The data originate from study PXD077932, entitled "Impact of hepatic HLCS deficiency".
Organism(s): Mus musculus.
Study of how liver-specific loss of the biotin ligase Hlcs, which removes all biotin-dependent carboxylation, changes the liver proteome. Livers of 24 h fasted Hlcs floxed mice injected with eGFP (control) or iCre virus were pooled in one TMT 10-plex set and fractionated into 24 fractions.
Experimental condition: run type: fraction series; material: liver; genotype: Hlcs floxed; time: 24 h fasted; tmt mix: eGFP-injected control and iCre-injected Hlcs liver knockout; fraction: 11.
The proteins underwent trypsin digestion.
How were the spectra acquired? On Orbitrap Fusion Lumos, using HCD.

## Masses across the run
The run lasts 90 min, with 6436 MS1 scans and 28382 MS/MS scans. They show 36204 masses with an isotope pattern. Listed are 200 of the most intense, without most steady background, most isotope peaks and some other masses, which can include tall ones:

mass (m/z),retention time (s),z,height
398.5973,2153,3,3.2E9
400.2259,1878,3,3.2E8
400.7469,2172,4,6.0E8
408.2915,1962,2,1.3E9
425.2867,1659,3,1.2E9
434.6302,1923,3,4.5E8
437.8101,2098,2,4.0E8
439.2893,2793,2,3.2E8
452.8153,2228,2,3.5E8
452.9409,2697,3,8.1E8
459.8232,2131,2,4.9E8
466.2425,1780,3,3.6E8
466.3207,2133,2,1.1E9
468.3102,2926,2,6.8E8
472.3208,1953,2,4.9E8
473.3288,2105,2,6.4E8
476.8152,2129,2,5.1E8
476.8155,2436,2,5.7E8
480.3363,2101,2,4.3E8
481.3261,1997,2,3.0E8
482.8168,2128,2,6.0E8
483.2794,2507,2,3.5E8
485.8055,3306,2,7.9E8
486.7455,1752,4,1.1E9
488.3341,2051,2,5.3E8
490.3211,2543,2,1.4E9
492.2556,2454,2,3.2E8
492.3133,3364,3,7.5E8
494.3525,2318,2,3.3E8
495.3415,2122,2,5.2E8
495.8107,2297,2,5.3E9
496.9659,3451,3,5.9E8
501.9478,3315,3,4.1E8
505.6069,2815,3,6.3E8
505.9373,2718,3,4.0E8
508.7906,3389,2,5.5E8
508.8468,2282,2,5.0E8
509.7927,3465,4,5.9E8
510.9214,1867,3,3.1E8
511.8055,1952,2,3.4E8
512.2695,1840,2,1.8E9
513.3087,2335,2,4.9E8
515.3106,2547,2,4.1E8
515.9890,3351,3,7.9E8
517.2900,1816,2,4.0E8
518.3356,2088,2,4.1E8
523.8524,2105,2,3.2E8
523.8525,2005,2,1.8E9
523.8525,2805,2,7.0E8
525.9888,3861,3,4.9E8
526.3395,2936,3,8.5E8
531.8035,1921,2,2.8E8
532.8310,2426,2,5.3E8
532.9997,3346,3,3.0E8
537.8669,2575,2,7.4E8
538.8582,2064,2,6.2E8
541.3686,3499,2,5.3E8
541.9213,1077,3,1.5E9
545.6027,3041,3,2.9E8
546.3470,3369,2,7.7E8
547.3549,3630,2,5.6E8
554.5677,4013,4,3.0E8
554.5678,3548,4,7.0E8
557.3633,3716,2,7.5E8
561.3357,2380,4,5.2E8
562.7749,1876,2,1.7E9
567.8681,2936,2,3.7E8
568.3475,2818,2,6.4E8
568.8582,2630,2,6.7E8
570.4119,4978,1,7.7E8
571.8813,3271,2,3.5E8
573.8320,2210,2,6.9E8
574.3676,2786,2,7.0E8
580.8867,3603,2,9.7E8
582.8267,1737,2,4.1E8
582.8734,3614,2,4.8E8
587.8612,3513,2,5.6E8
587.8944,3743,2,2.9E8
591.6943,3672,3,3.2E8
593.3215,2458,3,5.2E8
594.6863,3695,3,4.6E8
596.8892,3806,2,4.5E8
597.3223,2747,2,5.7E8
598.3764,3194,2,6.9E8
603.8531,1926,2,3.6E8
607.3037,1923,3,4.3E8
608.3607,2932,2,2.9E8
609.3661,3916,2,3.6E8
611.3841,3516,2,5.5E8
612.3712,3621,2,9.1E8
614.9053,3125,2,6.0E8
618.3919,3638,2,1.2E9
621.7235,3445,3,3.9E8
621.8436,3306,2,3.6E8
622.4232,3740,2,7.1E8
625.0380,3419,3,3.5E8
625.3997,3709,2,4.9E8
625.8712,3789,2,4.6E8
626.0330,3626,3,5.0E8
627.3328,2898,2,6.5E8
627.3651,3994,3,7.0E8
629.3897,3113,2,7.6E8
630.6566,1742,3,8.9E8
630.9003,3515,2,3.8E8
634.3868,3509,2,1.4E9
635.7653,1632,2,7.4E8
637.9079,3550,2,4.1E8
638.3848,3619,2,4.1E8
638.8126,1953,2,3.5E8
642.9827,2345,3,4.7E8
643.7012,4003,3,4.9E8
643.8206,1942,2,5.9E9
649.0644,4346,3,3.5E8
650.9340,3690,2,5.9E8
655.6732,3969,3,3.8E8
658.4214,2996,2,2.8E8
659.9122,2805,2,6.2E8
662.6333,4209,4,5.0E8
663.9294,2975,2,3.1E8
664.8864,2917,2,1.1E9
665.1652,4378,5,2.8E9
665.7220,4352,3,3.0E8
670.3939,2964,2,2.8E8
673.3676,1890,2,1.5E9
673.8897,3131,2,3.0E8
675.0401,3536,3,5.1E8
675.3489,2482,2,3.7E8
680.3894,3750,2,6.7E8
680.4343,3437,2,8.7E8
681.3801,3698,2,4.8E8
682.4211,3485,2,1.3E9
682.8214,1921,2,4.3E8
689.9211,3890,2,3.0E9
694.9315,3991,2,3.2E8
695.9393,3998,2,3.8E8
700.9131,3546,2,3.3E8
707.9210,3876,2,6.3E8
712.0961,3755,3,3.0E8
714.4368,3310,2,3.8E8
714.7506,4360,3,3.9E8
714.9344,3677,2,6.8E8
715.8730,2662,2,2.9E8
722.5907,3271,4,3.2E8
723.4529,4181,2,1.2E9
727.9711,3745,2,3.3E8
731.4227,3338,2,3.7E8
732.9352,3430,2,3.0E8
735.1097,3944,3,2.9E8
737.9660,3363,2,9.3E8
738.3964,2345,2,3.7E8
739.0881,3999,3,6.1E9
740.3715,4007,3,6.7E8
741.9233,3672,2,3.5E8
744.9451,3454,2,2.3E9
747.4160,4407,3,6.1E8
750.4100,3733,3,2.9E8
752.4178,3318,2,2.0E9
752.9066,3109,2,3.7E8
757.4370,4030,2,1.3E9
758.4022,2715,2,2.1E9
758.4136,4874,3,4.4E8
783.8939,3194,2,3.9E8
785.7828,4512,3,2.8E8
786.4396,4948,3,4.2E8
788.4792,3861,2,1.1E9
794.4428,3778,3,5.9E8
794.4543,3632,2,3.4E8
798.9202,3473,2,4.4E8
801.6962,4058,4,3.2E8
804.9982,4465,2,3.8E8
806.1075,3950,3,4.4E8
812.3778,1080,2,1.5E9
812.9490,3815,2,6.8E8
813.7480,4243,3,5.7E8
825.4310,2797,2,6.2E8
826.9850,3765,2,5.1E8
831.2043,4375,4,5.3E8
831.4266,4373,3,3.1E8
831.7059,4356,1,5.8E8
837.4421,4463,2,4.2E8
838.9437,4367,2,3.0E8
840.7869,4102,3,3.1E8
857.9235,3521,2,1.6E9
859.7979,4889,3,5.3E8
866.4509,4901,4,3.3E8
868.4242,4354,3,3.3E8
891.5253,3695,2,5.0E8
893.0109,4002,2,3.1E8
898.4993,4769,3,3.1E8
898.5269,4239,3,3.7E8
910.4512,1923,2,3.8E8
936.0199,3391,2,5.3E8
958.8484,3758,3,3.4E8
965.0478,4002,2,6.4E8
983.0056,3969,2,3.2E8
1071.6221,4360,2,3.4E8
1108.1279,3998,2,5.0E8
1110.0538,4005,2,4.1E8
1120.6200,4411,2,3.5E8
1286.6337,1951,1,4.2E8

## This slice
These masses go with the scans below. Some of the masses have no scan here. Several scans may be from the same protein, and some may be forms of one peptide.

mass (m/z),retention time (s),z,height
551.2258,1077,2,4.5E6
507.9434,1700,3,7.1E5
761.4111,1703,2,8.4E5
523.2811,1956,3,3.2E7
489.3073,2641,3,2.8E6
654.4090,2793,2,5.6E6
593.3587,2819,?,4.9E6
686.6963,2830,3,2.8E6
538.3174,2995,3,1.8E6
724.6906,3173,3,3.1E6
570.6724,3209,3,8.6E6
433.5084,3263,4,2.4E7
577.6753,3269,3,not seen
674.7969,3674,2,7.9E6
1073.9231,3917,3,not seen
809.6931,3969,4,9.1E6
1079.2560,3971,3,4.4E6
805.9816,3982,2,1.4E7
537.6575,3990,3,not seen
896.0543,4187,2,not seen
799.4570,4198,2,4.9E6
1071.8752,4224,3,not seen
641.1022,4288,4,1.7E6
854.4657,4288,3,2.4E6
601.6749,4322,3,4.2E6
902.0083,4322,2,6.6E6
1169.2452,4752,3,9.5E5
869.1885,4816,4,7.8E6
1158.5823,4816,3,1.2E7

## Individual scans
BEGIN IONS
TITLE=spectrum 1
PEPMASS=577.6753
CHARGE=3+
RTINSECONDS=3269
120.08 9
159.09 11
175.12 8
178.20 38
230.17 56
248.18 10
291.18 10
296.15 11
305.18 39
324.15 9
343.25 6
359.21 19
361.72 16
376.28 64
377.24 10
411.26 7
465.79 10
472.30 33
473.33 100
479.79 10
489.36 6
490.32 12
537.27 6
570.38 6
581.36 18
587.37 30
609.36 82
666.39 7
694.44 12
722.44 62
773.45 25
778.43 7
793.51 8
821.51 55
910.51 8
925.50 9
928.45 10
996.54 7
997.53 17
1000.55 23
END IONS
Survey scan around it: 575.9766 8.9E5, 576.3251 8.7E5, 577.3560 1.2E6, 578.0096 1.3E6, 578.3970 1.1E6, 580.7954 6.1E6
ID: (tmt)-ELHLVHWNPK(tmt)
Posterior probability: 99%
Protein: Carbonic anhydrase 3 (Ca3, P16015)
Annotation:
- imm. W, 159.09
- tag ion, 230.17
- internal-HW-28, 296.15
- b3^2+, 305.18
- internal-HW, 324.15
- b1, 359.21
- b4^2+, 361.72
- y1, 376.28
- b5^2+, 411.26
- b2, 472.30
- y2, 473.33
- b6^2+, 479.79
- a3, 581.36
- y3, 587.37
- b3, 609.36
- a4, 694.44
- b4, 722.44
- y4, 773.45
- a5, 793.51
- b5, 821.51
- y5, 910.51

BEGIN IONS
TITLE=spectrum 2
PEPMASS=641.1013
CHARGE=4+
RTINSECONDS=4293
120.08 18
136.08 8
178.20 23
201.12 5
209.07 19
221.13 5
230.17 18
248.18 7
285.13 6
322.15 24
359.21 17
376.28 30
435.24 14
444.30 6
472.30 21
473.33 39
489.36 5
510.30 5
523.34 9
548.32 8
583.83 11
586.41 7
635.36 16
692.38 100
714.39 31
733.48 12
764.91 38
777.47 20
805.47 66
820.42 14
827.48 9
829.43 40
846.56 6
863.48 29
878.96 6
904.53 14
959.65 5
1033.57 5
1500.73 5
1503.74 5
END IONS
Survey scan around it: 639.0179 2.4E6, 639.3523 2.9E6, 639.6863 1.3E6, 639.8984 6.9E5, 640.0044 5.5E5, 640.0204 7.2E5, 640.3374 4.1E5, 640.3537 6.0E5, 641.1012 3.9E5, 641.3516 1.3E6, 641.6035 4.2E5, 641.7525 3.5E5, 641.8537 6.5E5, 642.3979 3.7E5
ID: (tmt)-EIYGLVETFNFRPNEFK(tmt)
Posterior probability: 99%
Protein: ATP synthase mitochondrial F1 complex assembly factor 1 (Atpaf1, Q811I0)
Annotation:
- imm. F, 120.08
- imm. Y, 136.08
- tag ion, 230.17
- b1, 359.21
- y1, 376.28
- a2, 444.30
- b2, 472.30
- y6^2+, 510.30
- y2, 523.34
- y7^2+, 583.83
- b3, 635.36
- b4, 692.38
- y9^2+, 714.39
- y10^2+, 764.91
- a5, 777.47
- b5, 805.47
- y11-18^2+, 820.42
- y11^2+, 829.43
- y5, 863.48
- y12^2+, 878.96
- b6, 904.53
- b7, 1033.57

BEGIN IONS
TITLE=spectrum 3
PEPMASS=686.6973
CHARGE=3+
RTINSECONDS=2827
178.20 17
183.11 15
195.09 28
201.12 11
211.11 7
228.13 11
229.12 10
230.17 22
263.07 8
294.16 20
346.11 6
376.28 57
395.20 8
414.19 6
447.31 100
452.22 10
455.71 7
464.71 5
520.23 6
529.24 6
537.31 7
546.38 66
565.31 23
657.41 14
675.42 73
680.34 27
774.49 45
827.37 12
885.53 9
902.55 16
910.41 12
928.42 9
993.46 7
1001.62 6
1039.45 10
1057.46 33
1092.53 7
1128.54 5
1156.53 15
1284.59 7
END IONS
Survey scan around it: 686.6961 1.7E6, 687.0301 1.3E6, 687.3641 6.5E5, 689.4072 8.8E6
ID: GHVTGIDM(ox)TEVQVEVAK(tmt)
Posterior probability: 99%
Protein: Arsenite methyltransferase (As3mt, Q91WU5)
Annotation:
- internal-VT-18, 183.11
- b2, 195.09
- internal-VT, 201.12
- internal-VQ, 228.13
- internal-ID, 229.12
- tag ion, 230.17
- internal-DM(ox), 263.07
- b3, 294.16
- y1, 376.28
- b4, 395.20
- b8^2+, 414.19
- y2, 447.31
- b5, 452.22
- b9-18^2+, 455.71
- b9^2+, 464.71
- b10-18^2+, 520.23
- b10^2+, 529.24
- a6, 537.31
- y3, 546.38
- b6, 565.31
- y4-18, 657.41
- y4, 675.42
- b7, 680.34
- y5, 774.49
- b8, 827.37
- y6-17, 885.53
- y6, 902.55
- b9-18, 910.41
- b9, 928.42
- b10-64, 993.46
- y7, 1001.62
- b10-18, 1039.45
- b10, 1057.46
- b11-64, 1092.53
- a11, 1128.54
- b11, 1156.53
- b12, 1284.59

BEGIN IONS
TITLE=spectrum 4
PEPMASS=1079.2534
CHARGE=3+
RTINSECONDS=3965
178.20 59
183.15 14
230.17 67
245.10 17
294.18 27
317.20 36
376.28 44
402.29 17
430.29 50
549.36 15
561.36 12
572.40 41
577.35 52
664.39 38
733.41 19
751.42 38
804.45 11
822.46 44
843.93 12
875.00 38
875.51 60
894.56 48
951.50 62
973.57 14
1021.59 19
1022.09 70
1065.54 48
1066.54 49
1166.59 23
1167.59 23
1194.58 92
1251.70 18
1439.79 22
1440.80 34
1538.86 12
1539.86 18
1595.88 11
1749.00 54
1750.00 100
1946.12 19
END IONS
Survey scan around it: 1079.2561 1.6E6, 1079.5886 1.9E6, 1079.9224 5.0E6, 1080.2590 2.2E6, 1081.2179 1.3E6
ID: (tmt)-SLFSSAENEPPVPLVGNW(diox)RPPQPVK(tmt)
Posterior probability: 85%
Protein: Carbonic anhydrase 3 (Ca3, P16015)
Annotation:
- tag ion, 230.17
- internal-PPV, 294.18
- b1, 317.20
- y1, 376.28
- a2, 402.29
- b2, 430.29
- a3, 549.36
- y3, 572.40
- b3, 577.35
- b4, 664.39
- b5-18, 733.41
- b5, 751.42
- b6-18, 804.45
- b6, 822.46
- y13^2+, 875.00
- y13^2+ iso1, 875.51
- y6, 894.56
- b7, 951.50
- y16^2+, 1021.59
- b8, 1065.54
- b8 iso1, 1066.54
- a9, 1166.59
- a9 iso1, 1167.59
- b9, 1194.58
- y8-17, 1251.70
- y10, 1439.79
- y10 iso1, 1440.80
- y11, 1538.86
- y11 iso1, 1539.86
- y13, 1749.00
- y13 iso1, 1750.00

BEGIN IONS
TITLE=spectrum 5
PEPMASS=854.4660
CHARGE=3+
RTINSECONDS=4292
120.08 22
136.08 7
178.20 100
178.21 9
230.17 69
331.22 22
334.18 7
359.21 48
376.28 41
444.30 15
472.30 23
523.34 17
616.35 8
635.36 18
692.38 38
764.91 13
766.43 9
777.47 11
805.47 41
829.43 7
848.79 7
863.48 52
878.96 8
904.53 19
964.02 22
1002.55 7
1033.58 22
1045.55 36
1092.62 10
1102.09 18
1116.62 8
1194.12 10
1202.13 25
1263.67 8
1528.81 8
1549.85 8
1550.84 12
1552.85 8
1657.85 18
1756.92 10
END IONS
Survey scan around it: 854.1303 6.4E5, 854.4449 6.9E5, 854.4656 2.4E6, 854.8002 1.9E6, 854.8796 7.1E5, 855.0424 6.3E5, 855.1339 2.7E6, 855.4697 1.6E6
The same neutral mass as scan 2, in a different charge state and at about the same time. Shared peaks include scan 2's b6, b7, y1, y2, y5, y10^2+, y11^2+ and y12^2+.
ID: (tmt)-EIYGLVETFNFRPNEFK(tmt)
Posterior probability: 99%
Protein: ATP synthase mitochondrial F1 complex assembly factor 1 (Atpaf1, Q811I0)
Annotation:
- imm. F, 120.08
- imm. Y, 136.08
- tag ion, 230.17
- a1, 331.22
- internal-IYG, 334.18
- b1, 359.21
- y1, 376.28
- a2, 444.30
- b2, 472.30
- y2, 523.34
- b3, 635.36
- b4, 692.38
- y10^2+, 764.91
- y4, 766.43
- a5, 777.47
- b5, 805.47
- y11^2+, 829.43
- prec-17^3+, 848.79
- y5, 863.48
- y12^2+, 878.96
- b6, 904.53
- y14^2+, 964.02
- y6-17, 1002.55
- b7, 1033.58
- y15^2+, 1045.55
- y16^2+, 1102.09
- b8-18, 1116.62
- y10, 1528.81
- y11, 1657.85
- y12, 1756.92

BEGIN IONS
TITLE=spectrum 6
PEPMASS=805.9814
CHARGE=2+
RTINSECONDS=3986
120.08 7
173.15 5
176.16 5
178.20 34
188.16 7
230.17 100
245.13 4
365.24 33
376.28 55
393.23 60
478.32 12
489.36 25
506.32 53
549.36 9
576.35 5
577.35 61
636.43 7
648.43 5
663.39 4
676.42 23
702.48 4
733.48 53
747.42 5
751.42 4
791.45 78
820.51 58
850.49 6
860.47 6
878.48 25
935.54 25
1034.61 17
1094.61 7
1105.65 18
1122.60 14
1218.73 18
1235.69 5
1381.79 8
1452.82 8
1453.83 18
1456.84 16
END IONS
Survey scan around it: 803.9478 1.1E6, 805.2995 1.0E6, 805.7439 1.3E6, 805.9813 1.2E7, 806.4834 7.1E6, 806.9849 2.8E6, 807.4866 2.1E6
ID: (tmt)-YLAVDSPFLK(tmt)
Posterior probability: 99%
Protein: Carnitine O-palmitoyltransferase 1, liver isoform (Cpt1a, P97742)
Annotation:
- imm. F, 120.08
- tag ion, 230.17
- internal-PF, 245.13
- a1, 365.24
- y1, 376.28
- b1, 393.23
- a2, 478.32
- y2, 489.36
- b2, 506.32
- a3, 549.36
- b3, 577.35
- y3, 636.43
- a4, 648.43
- b4, 676.42
- y4, 733.48
- b5, 791.45
- y5, 820.51
- a6, 850.49
- b6-18, 860.47
- b6, 878.48
- y6, 935.54
- y7, 1034.61
- a8, 1094.61
- y8, 1105.65
- b8, 1122.60
- y9, 1218.73
- b9, 1235.69

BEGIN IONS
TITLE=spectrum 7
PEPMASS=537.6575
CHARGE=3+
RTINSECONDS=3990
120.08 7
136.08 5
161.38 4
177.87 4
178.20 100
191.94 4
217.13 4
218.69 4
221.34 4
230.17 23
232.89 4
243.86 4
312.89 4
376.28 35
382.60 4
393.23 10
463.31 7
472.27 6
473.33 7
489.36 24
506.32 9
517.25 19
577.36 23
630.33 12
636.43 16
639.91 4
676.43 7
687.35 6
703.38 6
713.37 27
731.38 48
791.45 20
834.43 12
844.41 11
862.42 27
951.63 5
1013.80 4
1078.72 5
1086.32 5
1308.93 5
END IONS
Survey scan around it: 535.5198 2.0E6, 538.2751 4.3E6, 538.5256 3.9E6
The same neutral mass as scan 6, in a different charge state and at about the same time. Recurring here: that scan's b1, b2, b3, b4, b5, y1, y2 and y3.
ID: (tmt)-YLAVDSPFLK(tmt)
Posterior probability: 99%
Protein: Carnitine O-palmitoyltransferase 1, liver isoform (Cpt1a, P97742)
Annotation:
- imm. F, 120.08
- imm. Y, 136.08
- tag ion, 230.17
- y1, 376.28
- b1, 393.23
- y2, 489.36
- b2, 506.32
- b3, 577.36
- y3, 636.43
- b4, 676.43
- b5, 791.45

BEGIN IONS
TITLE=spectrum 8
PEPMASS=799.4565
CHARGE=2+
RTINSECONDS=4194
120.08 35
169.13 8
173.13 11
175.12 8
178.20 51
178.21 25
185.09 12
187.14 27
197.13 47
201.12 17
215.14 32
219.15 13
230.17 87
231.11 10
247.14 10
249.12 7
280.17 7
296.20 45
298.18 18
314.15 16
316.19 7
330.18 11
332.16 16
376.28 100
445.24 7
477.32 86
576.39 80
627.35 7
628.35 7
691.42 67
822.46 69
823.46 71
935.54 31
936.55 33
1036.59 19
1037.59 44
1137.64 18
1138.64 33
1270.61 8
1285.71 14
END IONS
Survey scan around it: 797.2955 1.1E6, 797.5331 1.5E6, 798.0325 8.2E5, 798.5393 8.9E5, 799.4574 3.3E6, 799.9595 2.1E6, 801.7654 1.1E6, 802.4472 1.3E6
ID: LTVFTTLMDVTK(tmt)
Posterior probability: 99%
Protein: Acid ceramidase (Asah1, Q9WV54)
Annotation:
- imm. F, 120.08
- internal-TV-28, 173.13
- a2, 187.14
- b2-18, 197.13
- internal-TV, 201.12
- b2, 215.14
- internal-VF-28, 219.15
- tag ion, 230.17
- internal-FT-18, 231.11
- internal-VF, 247.14
- internal-FT, 249.12
- b3-18, 296.20
- internal-TTL-18, 298.18
- internal-TTL, 316.19
- y1, 376.28
- y2, 477.32
- y3, 576.39
- y4, 691.42
- y5, 822.46
- y5 iso1, 823.46
- y6, 935.54
- y6 iso1, 936.55
- y7, 1036.59
- y8, 1137.64

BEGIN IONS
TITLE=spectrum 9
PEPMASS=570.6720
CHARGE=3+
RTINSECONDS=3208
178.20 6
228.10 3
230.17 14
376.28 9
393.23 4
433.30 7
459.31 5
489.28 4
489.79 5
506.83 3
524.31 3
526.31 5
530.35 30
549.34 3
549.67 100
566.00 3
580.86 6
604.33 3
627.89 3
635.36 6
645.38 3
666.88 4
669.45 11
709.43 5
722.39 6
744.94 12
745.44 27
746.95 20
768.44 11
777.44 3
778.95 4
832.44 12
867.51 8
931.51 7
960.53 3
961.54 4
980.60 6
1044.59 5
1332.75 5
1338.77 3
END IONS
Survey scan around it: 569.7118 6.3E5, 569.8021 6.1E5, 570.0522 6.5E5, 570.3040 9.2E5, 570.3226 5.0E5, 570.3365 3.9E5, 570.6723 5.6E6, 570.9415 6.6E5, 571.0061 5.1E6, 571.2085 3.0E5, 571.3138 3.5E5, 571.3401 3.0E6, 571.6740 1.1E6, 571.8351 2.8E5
ID: (tmt)-YLESVRPLM(ox)K(tmt)
Posterior probability: 90%
Protein: Carnitine O-palmitoyltransferase 1, liver isoform (Cpt1a, P97742)
Annotation:
- tag ion, 230.17
- y1, 376.28
- b1, 393.23
- y2-64, 459.31
- b6^2+, 489.28
- b6^2+ iso1, 489.79
- prec-64^3+, 549.34
- b3, 635.36
- y4-64, 669.45
- b4, 722.39
- b6-17, 960.53
- b6-17 iso1, 961.54

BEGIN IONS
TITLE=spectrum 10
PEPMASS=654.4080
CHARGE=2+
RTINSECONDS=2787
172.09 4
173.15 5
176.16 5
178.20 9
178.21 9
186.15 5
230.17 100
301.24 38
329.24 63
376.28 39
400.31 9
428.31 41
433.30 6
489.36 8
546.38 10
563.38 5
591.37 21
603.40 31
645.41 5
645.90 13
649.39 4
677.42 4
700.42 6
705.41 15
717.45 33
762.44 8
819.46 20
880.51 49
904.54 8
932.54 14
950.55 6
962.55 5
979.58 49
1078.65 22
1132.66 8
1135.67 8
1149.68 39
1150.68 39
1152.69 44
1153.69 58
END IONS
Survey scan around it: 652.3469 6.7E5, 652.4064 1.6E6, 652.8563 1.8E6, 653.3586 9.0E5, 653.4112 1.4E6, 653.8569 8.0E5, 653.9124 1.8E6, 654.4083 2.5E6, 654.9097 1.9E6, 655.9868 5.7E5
ID: (tmt)-VVYNGGIK(tmt)
Posterior probability: 99%
Protein: Arsenite methyltransferase (As3mt, Q91WU5)
Annotation:
- tag ion, 230.17
- a1, 301.24
- b1, 329.24
- y1, 376.28
- a2, 400.31
- b2, 428.31
- y2, 489.36
- y3, 546.38
- a3, 563.38
- b3, 591.37
- y4, 603.40
- prec-18^2+, 645.41
- prec-17^2+, 645.90
- a4, 677.42
- y5-17, 700.42
- b4, 705.41
- y5, 717.45
- b5, 762.44
- b6, 819.46
- y6, 880.51
- a7, 904.54
- b7, 932.54
- y7-17, 962.55
- y7, 979.58

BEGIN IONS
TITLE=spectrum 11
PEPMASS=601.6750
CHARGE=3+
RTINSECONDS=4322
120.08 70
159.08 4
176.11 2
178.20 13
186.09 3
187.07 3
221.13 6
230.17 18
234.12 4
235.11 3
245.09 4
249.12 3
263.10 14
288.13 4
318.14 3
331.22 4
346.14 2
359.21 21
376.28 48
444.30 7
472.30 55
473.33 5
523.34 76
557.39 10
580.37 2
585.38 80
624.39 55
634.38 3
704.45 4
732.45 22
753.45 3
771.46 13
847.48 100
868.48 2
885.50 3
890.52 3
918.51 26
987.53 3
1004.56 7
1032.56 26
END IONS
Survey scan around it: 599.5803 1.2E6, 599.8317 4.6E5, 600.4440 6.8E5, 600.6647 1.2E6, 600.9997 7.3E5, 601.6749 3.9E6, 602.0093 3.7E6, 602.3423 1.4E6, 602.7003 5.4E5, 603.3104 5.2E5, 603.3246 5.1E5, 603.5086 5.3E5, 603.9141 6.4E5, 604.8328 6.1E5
ID: (tmt)-ELIFDANFTFK(tmt)
Posterior probability: 99%
Protein: Arsenite methyltransferase (As3mt, Q91WU5)
Annotation:
- imm. F, 120.08
- internal-DA-28, 159.08
- internal-AN, 186.09
- internal-DA, 187.07
- internal-FT-28, 221.13
- tag ion, 230.17
- internal-FD-28, 235.11
- internal-FT, 249.12
- internal-FD, 263.10
- a1, 331.22
- b1, 359.21
- y1, 376.28
- a2, 444.30
- b2, 472.30
- y2, 523.34
- a3, 557.39
- b3, 585.38
- y3, 624.39
- a4, 704.45
- b4, 732.45
- y4-18, 753.45
- y4, 771.46
- b5, 847.48
- y5-17, 868.48
- y5, 885.50
- a6, 890.52
- b6, 918.51
- a7, 1004.56
- b7, 1032.56

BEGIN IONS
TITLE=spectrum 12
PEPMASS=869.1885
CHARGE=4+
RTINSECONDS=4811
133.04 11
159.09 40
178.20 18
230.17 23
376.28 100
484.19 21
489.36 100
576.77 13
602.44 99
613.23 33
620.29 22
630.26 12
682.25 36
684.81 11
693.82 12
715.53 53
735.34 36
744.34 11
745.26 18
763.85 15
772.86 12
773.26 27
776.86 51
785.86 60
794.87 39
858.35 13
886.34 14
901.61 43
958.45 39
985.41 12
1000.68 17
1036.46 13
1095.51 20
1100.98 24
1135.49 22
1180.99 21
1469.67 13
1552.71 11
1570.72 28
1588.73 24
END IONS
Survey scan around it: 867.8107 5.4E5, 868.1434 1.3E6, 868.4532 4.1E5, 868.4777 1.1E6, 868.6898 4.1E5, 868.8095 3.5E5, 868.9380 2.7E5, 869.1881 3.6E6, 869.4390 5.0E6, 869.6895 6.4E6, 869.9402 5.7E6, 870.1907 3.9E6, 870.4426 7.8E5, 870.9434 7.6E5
ID: (tmt)-DYWTYHGSFTTPPC(cam)EEC(cam)IVWLLLK(tmt)
Posterior probability: 99%
Protein: Carbonic anhydrase 3 (Ca3, P16015)
Annotation:
- imm. C(cam), 133.04
- imm. W, 159.09
- tag ion, 230.17
- y1, 376.28
- internal-PPC(cam)E, 484.19
- y2, 489.36
- b7^2+, 576.77
- y3, 602.44
- internal-PPC(cam)EE, 613.23
- b8^2+, 620.29
- b9-18^2+, 684.81
- b9^2+, 693.82
- y4, 715.53
- b10-18^2+, 735.34
- b10^2+, 744.34
- internal-PPC(cam)EEC(cam), 773.26
- b11-18^2+, 785.86
- b11^2+, 794.87
- y5, 901.61
- b5, 958.45
- y6, 1000.68
- b15^2+, 1036.46
- b6, 1095.51
- b16^2+, 1100.98
- b17^2+, 1180.99
- b10-18, 1469.67
- b11-18, 1570.72
- b11, 1588.73

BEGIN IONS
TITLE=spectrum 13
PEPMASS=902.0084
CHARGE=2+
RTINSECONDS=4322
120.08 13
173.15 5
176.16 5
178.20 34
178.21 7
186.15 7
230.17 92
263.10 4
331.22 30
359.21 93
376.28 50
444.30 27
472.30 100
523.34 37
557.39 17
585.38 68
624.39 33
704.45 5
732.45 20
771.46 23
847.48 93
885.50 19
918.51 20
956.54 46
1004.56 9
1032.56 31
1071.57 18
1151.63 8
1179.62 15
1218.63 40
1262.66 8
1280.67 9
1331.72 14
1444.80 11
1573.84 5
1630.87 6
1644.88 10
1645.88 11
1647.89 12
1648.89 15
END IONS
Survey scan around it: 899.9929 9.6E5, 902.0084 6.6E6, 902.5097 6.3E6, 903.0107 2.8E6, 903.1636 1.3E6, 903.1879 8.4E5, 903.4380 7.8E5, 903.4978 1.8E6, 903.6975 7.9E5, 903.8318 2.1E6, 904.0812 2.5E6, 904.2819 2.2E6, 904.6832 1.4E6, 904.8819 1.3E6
The same neutral mass as scan 11, at another charge and at about the same time. Shared peaks include scan 11's b5, b6, b7, y1, y2, y3, y4 and y5.
ID: (tmt)-ELIFDANFTFK(tmt)
Posterior probability: 99%
Protein: Arsenite methyltransferase (As3mt, Q91WU5)
Annotation:
- imm. F, 120.08
- tag ion, 230.17
- internal-FD, 263.10
- a1, 331.22
- b1, 359.21
- y1, 376.28
- a2, 444.30
- b2, 472.30
- y2, 523.34
- a3, 557.39
- b3, 585.38
- y3, 624.39
- a4, 704.45
- b4, 732.45
- y4, 771.46
- b5, 847.48
- y5, 885.50
- b6, 918.51
- y6, 956.54
- a7, 1004.56
- b7, 1032.56
- y7, 1071.57
- a8, 1151.63
- b8, 1179.62
- y8, 1218.63
- b9-18, 1262.66
- b9, 1280.67
- y9, 1331.72
- y10, 1444.80

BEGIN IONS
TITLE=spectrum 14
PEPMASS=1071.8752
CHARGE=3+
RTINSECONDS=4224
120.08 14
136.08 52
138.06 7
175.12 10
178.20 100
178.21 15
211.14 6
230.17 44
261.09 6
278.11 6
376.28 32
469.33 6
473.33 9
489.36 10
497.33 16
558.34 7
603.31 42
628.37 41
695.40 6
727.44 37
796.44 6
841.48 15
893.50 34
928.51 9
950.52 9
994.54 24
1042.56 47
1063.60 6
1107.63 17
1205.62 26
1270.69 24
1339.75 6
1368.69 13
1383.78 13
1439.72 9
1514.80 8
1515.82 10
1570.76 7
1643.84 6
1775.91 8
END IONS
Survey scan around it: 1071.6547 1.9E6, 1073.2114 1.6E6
ID: (tmt)-GPIMVNSNYYAMEMLYITPTHIQAAR
Posterior probability: 99%
Protein: Carnitine O-palmitoyltransferase 1, liver isoform (Cpt1a, P97742)
Annotation:
- imm. Y, 136.08
- y1, 175.12
- internal-PI, 211.14
- tag ion, 230.17
- internal-ME, 261.09
- internal-NY, 278.11
- a3, 469.33
- b3, 497.33
- y5, 558.34
- b4, 628.37
- y6, 695.40
- b5, 727.44
- y7, 796.44
- b6, 841.48
- y8, 893.50
- b7, 928.51
- y9, 994.54
- b8, 1042.56
- y10, 1107.63
- b9, 1205.62
- y11, 1270.69
- b10, 1368.69
- y12, 1383.78
- b11, 1439.72
- y13, 1514.80
- y13 iso1, 1515.82
- b12, 1570.76
- y14, 1643.84

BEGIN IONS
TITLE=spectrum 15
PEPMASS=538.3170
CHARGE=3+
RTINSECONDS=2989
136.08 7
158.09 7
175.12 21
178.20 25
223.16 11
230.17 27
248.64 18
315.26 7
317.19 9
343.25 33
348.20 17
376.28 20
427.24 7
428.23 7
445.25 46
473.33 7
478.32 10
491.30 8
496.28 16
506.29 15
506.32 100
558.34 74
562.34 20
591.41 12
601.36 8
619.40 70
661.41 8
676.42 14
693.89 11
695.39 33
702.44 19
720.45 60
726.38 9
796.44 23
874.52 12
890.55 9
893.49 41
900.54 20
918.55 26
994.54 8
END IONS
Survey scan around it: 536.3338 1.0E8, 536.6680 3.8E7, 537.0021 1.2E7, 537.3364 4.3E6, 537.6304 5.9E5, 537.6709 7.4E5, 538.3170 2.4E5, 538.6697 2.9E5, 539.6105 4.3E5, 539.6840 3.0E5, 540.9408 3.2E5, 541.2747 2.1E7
Against scan 14, this peptide measures about 1600.67 Da lighter. Shared peaks include scan 14's y1, y5, y6, y7, y8 and y9.
ID: (tmt)-LYITPTHIQAAR
Posterior probability: 99%
Protein: Carnitine O-palmitoyltransferase 1, liver isoform (Cpt1a, P97742)
Annotation:
- imm. Y, 136.08
- y1-17, 158.09
- y1, 175.12
- tag ion, 230.17
- a1, 315.26
- y3, 317.19
- b1, 343.25
- y6^2+, 348.20
- y4-18, 427.24
- y4-17, 428.23
- y4, 445.25
- a2, 478.32
- b2, 506.32
- y5, 558.34
- a3, 591.41
- b3, 619.40
- y6, 695.39
- b4-18, 702.44
- b4, 720.45
- y7, 796.44
- a6, 890.55
- y8, 893.49
- b6-18, 900.54
- b6, 918.55
- y9, 994.54

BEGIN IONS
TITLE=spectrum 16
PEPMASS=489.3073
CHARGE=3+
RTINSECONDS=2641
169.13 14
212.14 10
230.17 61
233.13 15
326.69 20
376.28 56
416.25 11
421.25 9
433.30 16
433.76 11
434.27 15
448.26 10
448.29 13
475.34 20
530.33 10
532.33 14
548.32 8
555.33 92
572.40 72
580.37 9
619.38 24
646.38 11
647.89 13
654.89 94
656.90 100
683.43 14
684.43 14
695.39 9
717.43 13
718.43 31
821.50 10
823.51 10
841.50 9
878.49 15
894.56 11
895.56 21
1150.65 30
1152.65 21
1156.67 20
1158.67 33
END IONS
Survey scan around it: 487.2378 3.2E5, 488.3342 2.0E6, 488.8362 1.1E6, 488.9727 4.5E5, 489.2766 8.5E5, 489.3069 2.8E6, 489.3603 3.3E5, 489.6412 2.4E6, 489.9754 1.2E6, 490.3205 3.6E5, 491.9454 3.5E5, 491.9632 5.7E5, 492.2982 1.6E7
Relative to scan 4, this peptide measures about 1769.84 Da lighter. Recurring here: scan 4's y1, y3 and y6.
ID: (tmt)-WRPPQPVK(tmt)
Posterior probability: 99%
Protein: Carbonic anhydrase 3 (Ca3, P16015)
Annotation:
- tag ion, 230.17
- b3-17^2+, 326.69
- y1, 376.28
- b1, 416.25
- y2, 475.34
- b2-17, 555.33
- y3, 572.40
- y4-17, 683.43
- y6, 894.56

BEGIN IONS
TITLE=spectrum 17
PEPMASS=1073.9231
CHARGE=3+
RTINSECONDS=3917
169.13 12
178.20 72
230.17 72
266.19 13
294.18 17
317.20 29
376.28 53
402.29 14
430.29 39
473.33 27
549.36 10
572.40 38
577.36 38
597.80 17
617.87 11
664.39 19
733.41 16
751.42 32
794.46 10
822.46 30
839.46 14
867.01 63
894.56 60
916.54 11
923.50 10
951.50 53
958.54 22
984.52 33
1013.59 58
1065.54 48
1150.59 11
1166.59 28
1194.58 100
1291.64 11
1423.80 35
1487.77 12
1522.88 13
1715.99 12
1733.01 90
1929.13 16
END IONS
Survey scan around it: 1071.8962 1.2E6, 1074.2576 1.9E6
Against scan 4, the neutral mass is about 15.99 Da lighter. Recurring here: scan 4's b5, b6, b7, b8, b9, y1, y3 and y6. Moved by the same mass, divided by the ion's charge: that scan's y10 to 1423.80, y11 to 1522.88, y13 to 1733.01, y13^2+ to 867.01, y16^2+ to 1013.59.
ID: (tmt)-SLFSSAENEPPVPLVGNW(ox)RPPQPVK(tmt)
Posterior probability: 70%
Protein: Carbonic anhydrase 3 (Ca3, P16015), if the peptide is right
Annotation:
- tag ion, 230.17
- internal-PPV, 294.18
- b1, 317.20
- y1, 376.28
- a2, 402.29
- b2, 430.29
- a3, 549.36
- y3, 572.40
- b3, 577.36
- b4, 664.39
- b5-18, 733.41
- b5, 751.42
- a6, 794.46
- b6, 822.46
- y13^2+, 867.01
- y6, 894.56
- y14^2+, 916.54
- b7, 951.50
- y16^2+, 1013.59
- b8, 1065.54
- a9, 1166.59
- b9, 1194.58
- b10, 1291.64
- y10, 1423.80
- b12, 1487.77
- y11, 1522.88
- y13-17, 1715.99
- y13, 1733.01
- y15, 1929.13

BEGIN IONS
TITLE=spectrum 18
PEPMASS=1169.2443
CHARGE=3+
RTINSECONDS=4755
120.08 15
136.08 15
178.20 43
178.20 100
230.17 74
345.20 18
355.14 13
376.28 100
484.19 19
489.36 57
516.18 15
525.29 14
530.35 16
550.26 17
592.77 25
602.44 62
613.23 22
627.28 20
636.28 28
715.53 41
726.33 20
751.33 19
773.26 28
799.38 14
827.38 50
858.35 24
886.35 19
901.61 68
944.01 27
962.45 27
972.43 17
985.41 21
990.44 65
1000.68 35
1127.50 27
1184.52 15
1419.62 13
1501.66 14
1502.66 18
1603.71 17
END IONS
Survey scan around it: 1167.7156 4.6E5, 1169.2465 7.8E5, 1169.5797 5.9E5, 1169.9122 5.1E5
Against scan 12, the neutral mass is about 31.99 Da heavier. Recurring here: scan 12's y1, y2, y3, y4, y5 and y6. Shifted by that mass, divided by the ion's charge: scan 12's b5 to 990.44, b6 to 1127.50, b7^2+ to 592.77, b8^2+ to 636.28.
ID: (tmt)-DYW(diox)TYHGSFTTPPC(cam)EEC(cam)IVWLLLK(tmt)
Posterior probability: 90%
Protein: Carbonic anhydrase 3 (Ca3, P16015)
Annotation:
- imm. F, 120.08
- imm. Y, 136.08
- tag ion, 230.17
- b1, 345.20
- internal-PPC(cam), 355.14
- y1, 376.28
- internal-PPC(cam)E, 484.19
- y2, 489.36
- internal-PC(cam)EE, 516.18
- b7^2+, 592.77
- y3, 602.44
- internal-PPC(cam)EE, 613.23
- b8-18^2+, 627.28
- b8^2+, 636.28
- y4, 715.53
- b3, 726.33
- b10-18^2+, 751.33
- internal-PPC(cam)EEC(cam), 773.26
- a4, 799.38
- b4, 827.38
- y5, 901.61
- a5, 962.45
- b5-18, 972.43
- b5, 990.44
- y6, 1000.68
- b6, 1127.50
- b7, 1184.52
- b10-18, 1501.66
- b10-18 iso1, 1502.66

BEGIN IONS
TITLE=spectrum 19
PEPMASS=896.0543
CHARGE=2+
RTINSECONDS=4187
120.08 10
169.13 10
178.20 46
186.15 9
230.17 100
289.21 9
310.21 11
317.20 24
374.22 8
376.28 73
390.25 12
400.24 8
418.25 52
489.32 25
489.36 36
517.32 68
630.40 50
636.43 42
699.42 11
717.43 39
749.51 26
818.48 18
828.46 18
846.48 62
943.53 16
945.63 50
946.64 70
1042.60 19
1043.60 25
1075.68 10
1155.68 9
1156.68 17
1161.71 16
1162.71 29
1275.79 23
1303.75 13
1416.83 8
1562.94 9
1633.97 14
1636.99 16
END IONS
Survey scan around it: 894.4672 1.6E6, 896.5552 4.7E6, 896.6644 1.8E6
ID: not identified

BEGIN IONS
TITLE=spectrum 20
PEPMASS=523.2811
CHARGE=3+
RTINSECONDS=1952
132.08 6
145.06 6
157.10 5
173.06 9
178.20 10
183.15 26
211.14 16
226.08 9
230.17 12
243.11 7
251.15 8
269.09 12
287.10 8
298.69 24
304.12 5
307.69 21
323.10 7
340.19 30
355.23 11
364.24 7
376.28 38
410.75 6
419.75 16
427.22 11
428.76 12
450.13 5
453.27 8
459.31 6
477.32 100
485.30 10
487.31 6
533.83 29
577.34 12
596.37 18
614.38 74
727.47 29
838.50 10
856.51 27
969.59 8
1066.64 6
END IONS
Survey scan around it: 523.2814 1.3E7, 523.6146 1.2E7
ID: GDNQSPIELHTK(tmt)
Posterior probability: 99%
Protein: Carbonic anhydrase 3 (Ca3, P16015)
Annotation:
- a2, 145.06
- b2, 173.06
- internal-PI-28, 183.15
- internal-PI, 211.14
- tag ion, 230.17
- internal-NQ, 243.11
- internal-LH, 251.15
- b3-18, 269.09
- b3, 287.10
- y3-18^2+, 298.69
- y3^2+, 307.69
- internal-PIE, 340.19
- y4-18^2+, 355.23
- y4^2+, 364.24
- y1, 376.28
- y5-18^2+, 419.75
- internal-SPIE, 427.22
- y5^2+, 428.76
- internal-PIEL, 453.27
- y2-18, 459.31
- y2, 477.32
- y6^2+, 485.30
- y7^2+, 533.83
- y8^2+, 577.34
- y3-18, 596.37
- y3, 614.38
- y4, 727.47
- y5-18, 838.50
- y5, 856.51
- y6, 969.59
- y7, 1066.64

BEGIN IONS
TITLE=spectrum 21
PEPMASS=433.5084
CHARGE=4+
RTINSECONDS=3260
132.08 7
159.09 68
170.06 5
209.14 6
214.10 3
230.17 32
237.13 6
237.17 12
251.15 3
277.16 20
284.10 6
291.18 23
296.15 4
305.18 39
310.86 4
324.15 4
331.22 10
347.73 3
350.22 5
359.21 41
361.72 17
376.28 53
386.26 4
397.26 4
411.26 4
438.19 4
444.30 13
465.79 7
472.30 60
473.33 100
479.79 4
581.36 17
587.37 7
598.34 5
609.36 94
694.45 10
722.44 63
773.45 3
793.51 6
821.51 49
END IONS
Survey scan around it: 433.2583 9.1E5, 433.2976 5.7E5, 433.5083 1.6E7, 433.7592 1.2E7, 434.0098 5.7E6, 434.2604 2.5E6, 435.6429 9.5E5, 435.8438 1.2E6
Same neutral mass as scan 1, at another charge and at about the same time. Recurring here: that scan's b4^2+, b5, b5^2+, b6^2+, y1, y2, y3 and y4.
ID: (tmt)-ELHLVHWNPK(tmt)
Posterior probability: 99%
Protein: Carbonic anhydrase 3 (Ca3, P16015)
Annotation:
- imm. W, 159.09
- internal-VH-28, 209.14
- tag ion, 230.17
- internal-VH, 237.13
- y2^2+, 237.17
- internal-LH, 251.15
- internal-HW-28, 296.15
- b3^2+, 305.18
- internal-HW, 324.15
- a1, 331.22
- internal-HLV, 350.22
- b1, 359.21
- b4^2+, 361.72
- y1, 376.28
- b5^2+, 411.26
- internal-HWN, 438.19
- a2, 444.30
- b2, 472.30
- y2, 473.33
- b6^2+, 479.79
- a3, 581.36
- y3, 587.37
- b3, 609.36
- a4, 694.45
- b4, 722.44
- y4, 773.45
- a5, 793.51
- b5, 821.51

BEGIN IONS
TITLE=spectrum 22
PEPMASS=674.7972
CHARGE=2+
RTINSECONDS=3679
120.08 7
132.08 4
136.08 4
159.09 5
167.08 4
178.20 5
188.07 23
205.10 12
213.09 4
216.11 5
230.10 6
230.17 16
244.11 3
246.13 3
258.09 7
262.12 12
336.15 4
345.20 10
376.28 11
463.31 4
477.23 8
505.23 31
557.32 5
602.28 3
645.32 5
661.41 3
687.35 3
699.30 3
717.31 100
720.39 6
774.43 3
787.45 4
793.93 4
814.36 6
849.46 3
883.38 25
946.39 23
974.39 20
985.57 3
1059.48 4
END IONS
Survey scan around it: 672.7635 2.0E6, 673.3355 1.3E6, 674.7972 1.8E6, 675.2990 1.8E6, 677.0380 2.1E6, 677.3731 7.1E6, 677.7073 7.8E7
ID: (tmt)-DC(cam)PDPC(cam)IGW
Posterior probability: 99%
Protein: Acid ceramidase (Asah1, Q9WV54)
Annotation:
- imm. W, 159.09
- y1, 205.10
- internal-PD, 213.09
- internal-C(cam)P-28, 230.10
- tag ion, 230.17
- y2-18, 244.11
- internal-C(cam)P, 258.09
- y2, 262.12
- b1, 345.20
- a2, 477.23
- b2, 505.23
- b3, 602.28
- b4-18, 699.30
- b4, 717.31
- b5, 814.36
- a6, 946.39
- b6, 974.39

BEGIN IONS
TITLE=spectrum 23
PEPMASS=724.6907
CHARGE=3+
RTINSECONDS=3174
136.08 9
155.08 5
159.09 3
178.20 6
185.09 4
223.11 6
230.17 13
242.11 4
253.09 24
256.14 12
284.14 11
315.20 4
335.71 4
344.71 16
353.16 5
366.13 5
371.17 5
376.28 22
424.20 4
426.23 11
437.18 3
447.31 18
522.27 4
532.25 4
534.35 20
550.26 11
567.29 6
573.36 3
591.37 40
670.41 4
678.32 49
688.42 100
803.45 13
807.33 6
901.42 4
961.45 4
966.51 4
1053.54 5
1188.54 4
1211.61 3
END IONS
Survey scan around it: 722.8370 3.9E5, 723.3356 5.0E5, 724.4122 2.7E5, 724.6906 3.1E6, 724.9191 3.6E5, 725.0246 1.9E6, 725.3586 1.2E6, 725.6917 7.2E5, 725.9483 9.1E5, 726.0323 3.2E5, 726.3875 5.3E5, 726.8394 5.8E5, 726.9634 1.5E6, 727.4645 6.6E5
ID: HDPSLQPWSASYDPGSAK(tmt)
Posterior probability: 99%
Protein: Carbonic anhydrase 3 (Ca3, P16015)
Annotation:
- imm. Y, 136.08
- internal-PG, 155.08
- imm. W, 159.09
- internal-PS, 185.09
- tag ion, 230.17
- internal-PGS, 242.11
- b2, 253.09
- internal-PW-28, 256.14
- internal-PW, 284.14
- y5-18^2+, 335.71
- y5^2+, 344.71
- internal-PWS-18, 353.16
- internal-SYD, 366.13
- internal-PWS, 371.17
- y1, 376.28
- internal-PSLQ, 426.23
- b4, 437.18
- y2, 447.31
- a5, 522.27
- b5-18, 532.25
- y3, 534.35
- b5, 550.26
- y4-18, 573.36
- y4, 591.37
- y5-18, 670.41
- b6, 678.32
- y5, 688.42
- y6, 803.45
- b8, 961.45
- y7, 966.51
- y8, 1053.54
- b11-18, 1188.54
- y10, 1211.61

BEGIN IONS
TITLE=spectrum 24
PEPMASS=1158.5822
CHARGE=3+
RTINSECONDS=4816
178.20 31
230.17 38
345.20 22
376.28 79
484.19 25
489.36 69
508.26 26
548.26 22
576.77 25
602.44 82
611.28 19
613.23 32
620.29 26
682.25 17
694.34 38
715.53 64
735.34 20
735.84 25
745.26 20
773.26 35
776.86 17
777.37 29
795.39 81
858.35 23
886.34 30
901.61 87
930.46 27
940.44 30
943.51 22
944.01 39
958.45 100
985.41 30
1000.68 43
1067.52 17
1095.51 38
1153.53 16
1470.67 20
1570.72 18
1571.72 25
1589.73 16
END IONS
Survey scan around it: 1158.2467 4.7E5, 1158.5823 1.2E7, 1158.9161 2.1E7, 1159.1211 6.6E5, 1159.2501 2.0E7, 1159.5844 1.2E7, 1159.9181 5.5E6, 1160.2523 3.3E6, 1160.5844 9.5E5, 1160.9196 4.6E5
The same neutral mass as scan 12, at another charge and at about the same time. Shared peaks include that scan's b7^2+, b8^2+, y1, y2, y3, y4, y5 and y6.
ID: (tmt)-DYWTYHGSFTTPPC(cam)EEC(cam)IVWLLLK(tmt)
Posterior probability: 99%
Protein: Carbonic anhydrase 3 (Ca3, P16015)
Annotation:
- tag ion, 230.17
- b1, 345.20
- y1, 376.28
- internal-PPC(cam)E, 484.19
- y2, 489.36
- b2, 508.26
- b6^2+, 548.26
- b7^2+, 576.77
- y3, 602.44
- b8-18^2+, 611.28
- internal-PPC(cam)EE, 613.23
- b8^2+, 620.29
- b3, 694.34
- y4, 715.53
- b10-18^2+, 735.34
- b10-18^2+ iso1, 735.84
- internal-PPC(cam)EEC(cam), 773.26
- b4-18, 777.37
- b4, 795.39
- y5, 901.61
- a5, 930.46
- b5-18, 940.44
- y13^2+, 943.51
- y13^2+ iso1, 944.01
- b5, 958.45
- y6, 1000.68
- a6, 1067.52
- b6, 1095.51
- b11-18, 1570.72
- b11-18 iso1, 1571.72

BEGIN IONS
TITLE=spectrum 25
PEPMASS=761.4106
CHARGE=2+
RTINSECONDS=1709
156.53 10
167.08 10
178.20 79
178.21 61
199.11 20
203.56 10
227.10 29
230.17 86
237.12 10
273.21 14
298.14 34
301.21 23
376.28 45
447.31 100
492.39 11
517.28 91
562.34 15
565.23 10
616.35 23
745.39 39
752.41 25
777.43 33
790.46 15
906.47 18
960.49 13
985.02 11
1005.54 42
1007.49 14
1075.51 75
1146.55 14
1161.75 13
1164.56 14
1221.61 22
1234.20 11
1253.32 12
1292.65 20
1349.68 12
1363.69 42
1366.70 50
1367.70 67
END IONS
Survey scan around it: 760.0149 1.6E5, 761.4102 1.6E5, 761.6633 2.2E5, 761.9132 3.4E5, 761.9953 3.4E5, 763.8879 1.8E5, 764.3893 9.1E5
ID: (tmt)-ATDVESQDAK(tmt)
Posterior probability: 99%
Protein: Zinc finger protein 830 (Znf830, Q8R1N0)
Annotation:
- tag ion, 230.17
- a1, 273.21
- b1, 301.21
- y1, 376.28
- y2, 447.31
- b3, 517.28
- y3, 562.34
- b4, 616.35
- b5, 745.39
- prec-18^2+, 752.41
- y5, 777.43
- y6, 906.47
- b7, 960.49
- y7, 1005.54
- b8, 1075.51
- b9, 1146.55
- y9, 1221.61

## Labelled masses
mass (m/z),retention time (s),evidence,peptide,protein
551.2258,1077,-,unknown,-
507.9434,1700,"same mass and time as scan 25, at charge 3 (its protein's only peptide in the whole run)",(tmt)-ATDVESQDAK(tmt),Znf830 (rests on one peptide)
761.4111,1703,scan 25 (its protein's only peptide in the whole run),(tmt)-ATDVESQDAK(tmt),Znf830 (rests on one peptide)
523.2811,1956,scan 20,GDNQSPIELHTK(tmt),Ca3
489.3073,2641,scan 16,(tmt)-WRPPQPVK(tmt),Ca3
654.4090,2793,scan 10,(tmt)-VVYNGGIK(tmt),As3mt
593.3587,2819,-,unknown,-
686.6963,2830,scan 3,GHVTGIDM(ox)TEVQVEVAK(tmt),As3mt
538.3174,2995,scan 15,(tmt)-LYITPTHIQAAR,Cpt1a
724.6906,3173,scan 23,HDPSLQPWSASYDPGSAK(tmt),Ca3
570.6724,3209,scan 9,(tmt)-YLESVRPLM(ox)K(tmt),Cpt1a
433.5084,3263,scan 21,(tmt)-ELHLVHWNPK(tmt),Ca3
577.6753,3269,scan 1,(tmt)-ELHLVHWNPK(tmt),Ca3
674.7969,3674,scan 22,(tmt)-DC(cam)PDPC(cam)IGW,Asah1
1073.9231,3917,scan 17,(tmt)-SLFSSAENEPPVPLVGNW(ox)RPPQPVK(tmt) (uncertain),"Ca3, if the peptide is right"
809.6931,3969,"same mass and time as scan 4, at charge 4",(tmt)-SLFSSAENEPPVPLVGNW(diox)RPPQPVK(tmt),Ca3
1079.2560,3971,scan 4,(tmt)-SLFSSAENEPPVPLVGNW(diox)RPPQPVK(tmt),Ca3
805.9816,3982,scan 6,(tmt)-YLAVDSPFLK(tmt),Cpt1a
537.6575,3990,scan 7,(tmt)-YLAVDSPFLK(tmt),Cpt1a
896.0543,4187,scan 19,unknown,-
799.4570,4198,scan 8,LTVFTTLMDVTK(tmt),Asah1
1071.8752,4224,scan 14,(tmt)-GPIMVNSNYYAMEMLYITPTHIQAAR,Cpt1a
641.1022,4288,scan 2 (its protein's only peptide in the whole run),(tmt)-EIYGLVETFNFRPNEFK(tmt),Atpaf1 (rests on one peptide)
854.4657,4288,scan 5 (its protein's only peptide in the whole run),(tmt)-EIYGLVETFNFRPNEFK(tmt),Atpaf1 (rests on one peptide)
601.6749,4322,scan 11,(tmt)-ELIFDANFTFK(tmt),As3mt
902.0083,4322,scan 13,(tmt)-ELIFDANFTFK(tmt),As3mt
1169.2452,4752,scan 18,(tmt)-DYW(diox)TYHGSFTTPPC(cam)EEC(cam)IVWLLLK(tmt),Ca3
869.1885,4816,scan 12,(tmt)-DYWTYHGSFTTPPC(cam)EEC(cam)IVWLLLK(tmt),Ca3
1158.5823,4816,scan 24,(tmt)-DYWTYHGSFTTPPC(cam)EEC(cam)IVWLLLK(tmt),Ca3

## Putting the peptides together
- Scans 1, 4, 12, 16, 18, 20, 21, 23 and 24: 6 peptides of Carbonic anhydrase 3 (Ca3, P16015). These scans cover residues 25-36, 40-57, 117-126, 189-212 and 227-251 of its 260 residues. Scan 17 may belong here too.
- Scans 3, 10, 11 and 13: 3 peptides of Arsenite methyltransferase (As3mt, Q91WU5). These scans cover residues 97-113, 274-281 and 286-296 of its 376 residues.
- Scans 6, 7, 9, 14 and 15: 4 peptides of Carnitine O-palmitoyltransferase 1, liver isoform (Cpt1a, P97742). These scans cover residues 186-195, 246-271 and 666-675 of its 773 residues.
- Scans 8 and 22: 2 peptides of Acid ceramidase (Asah1, Q9WV54). These scans cover residues 366-377 and 386-394 of its 394 residues.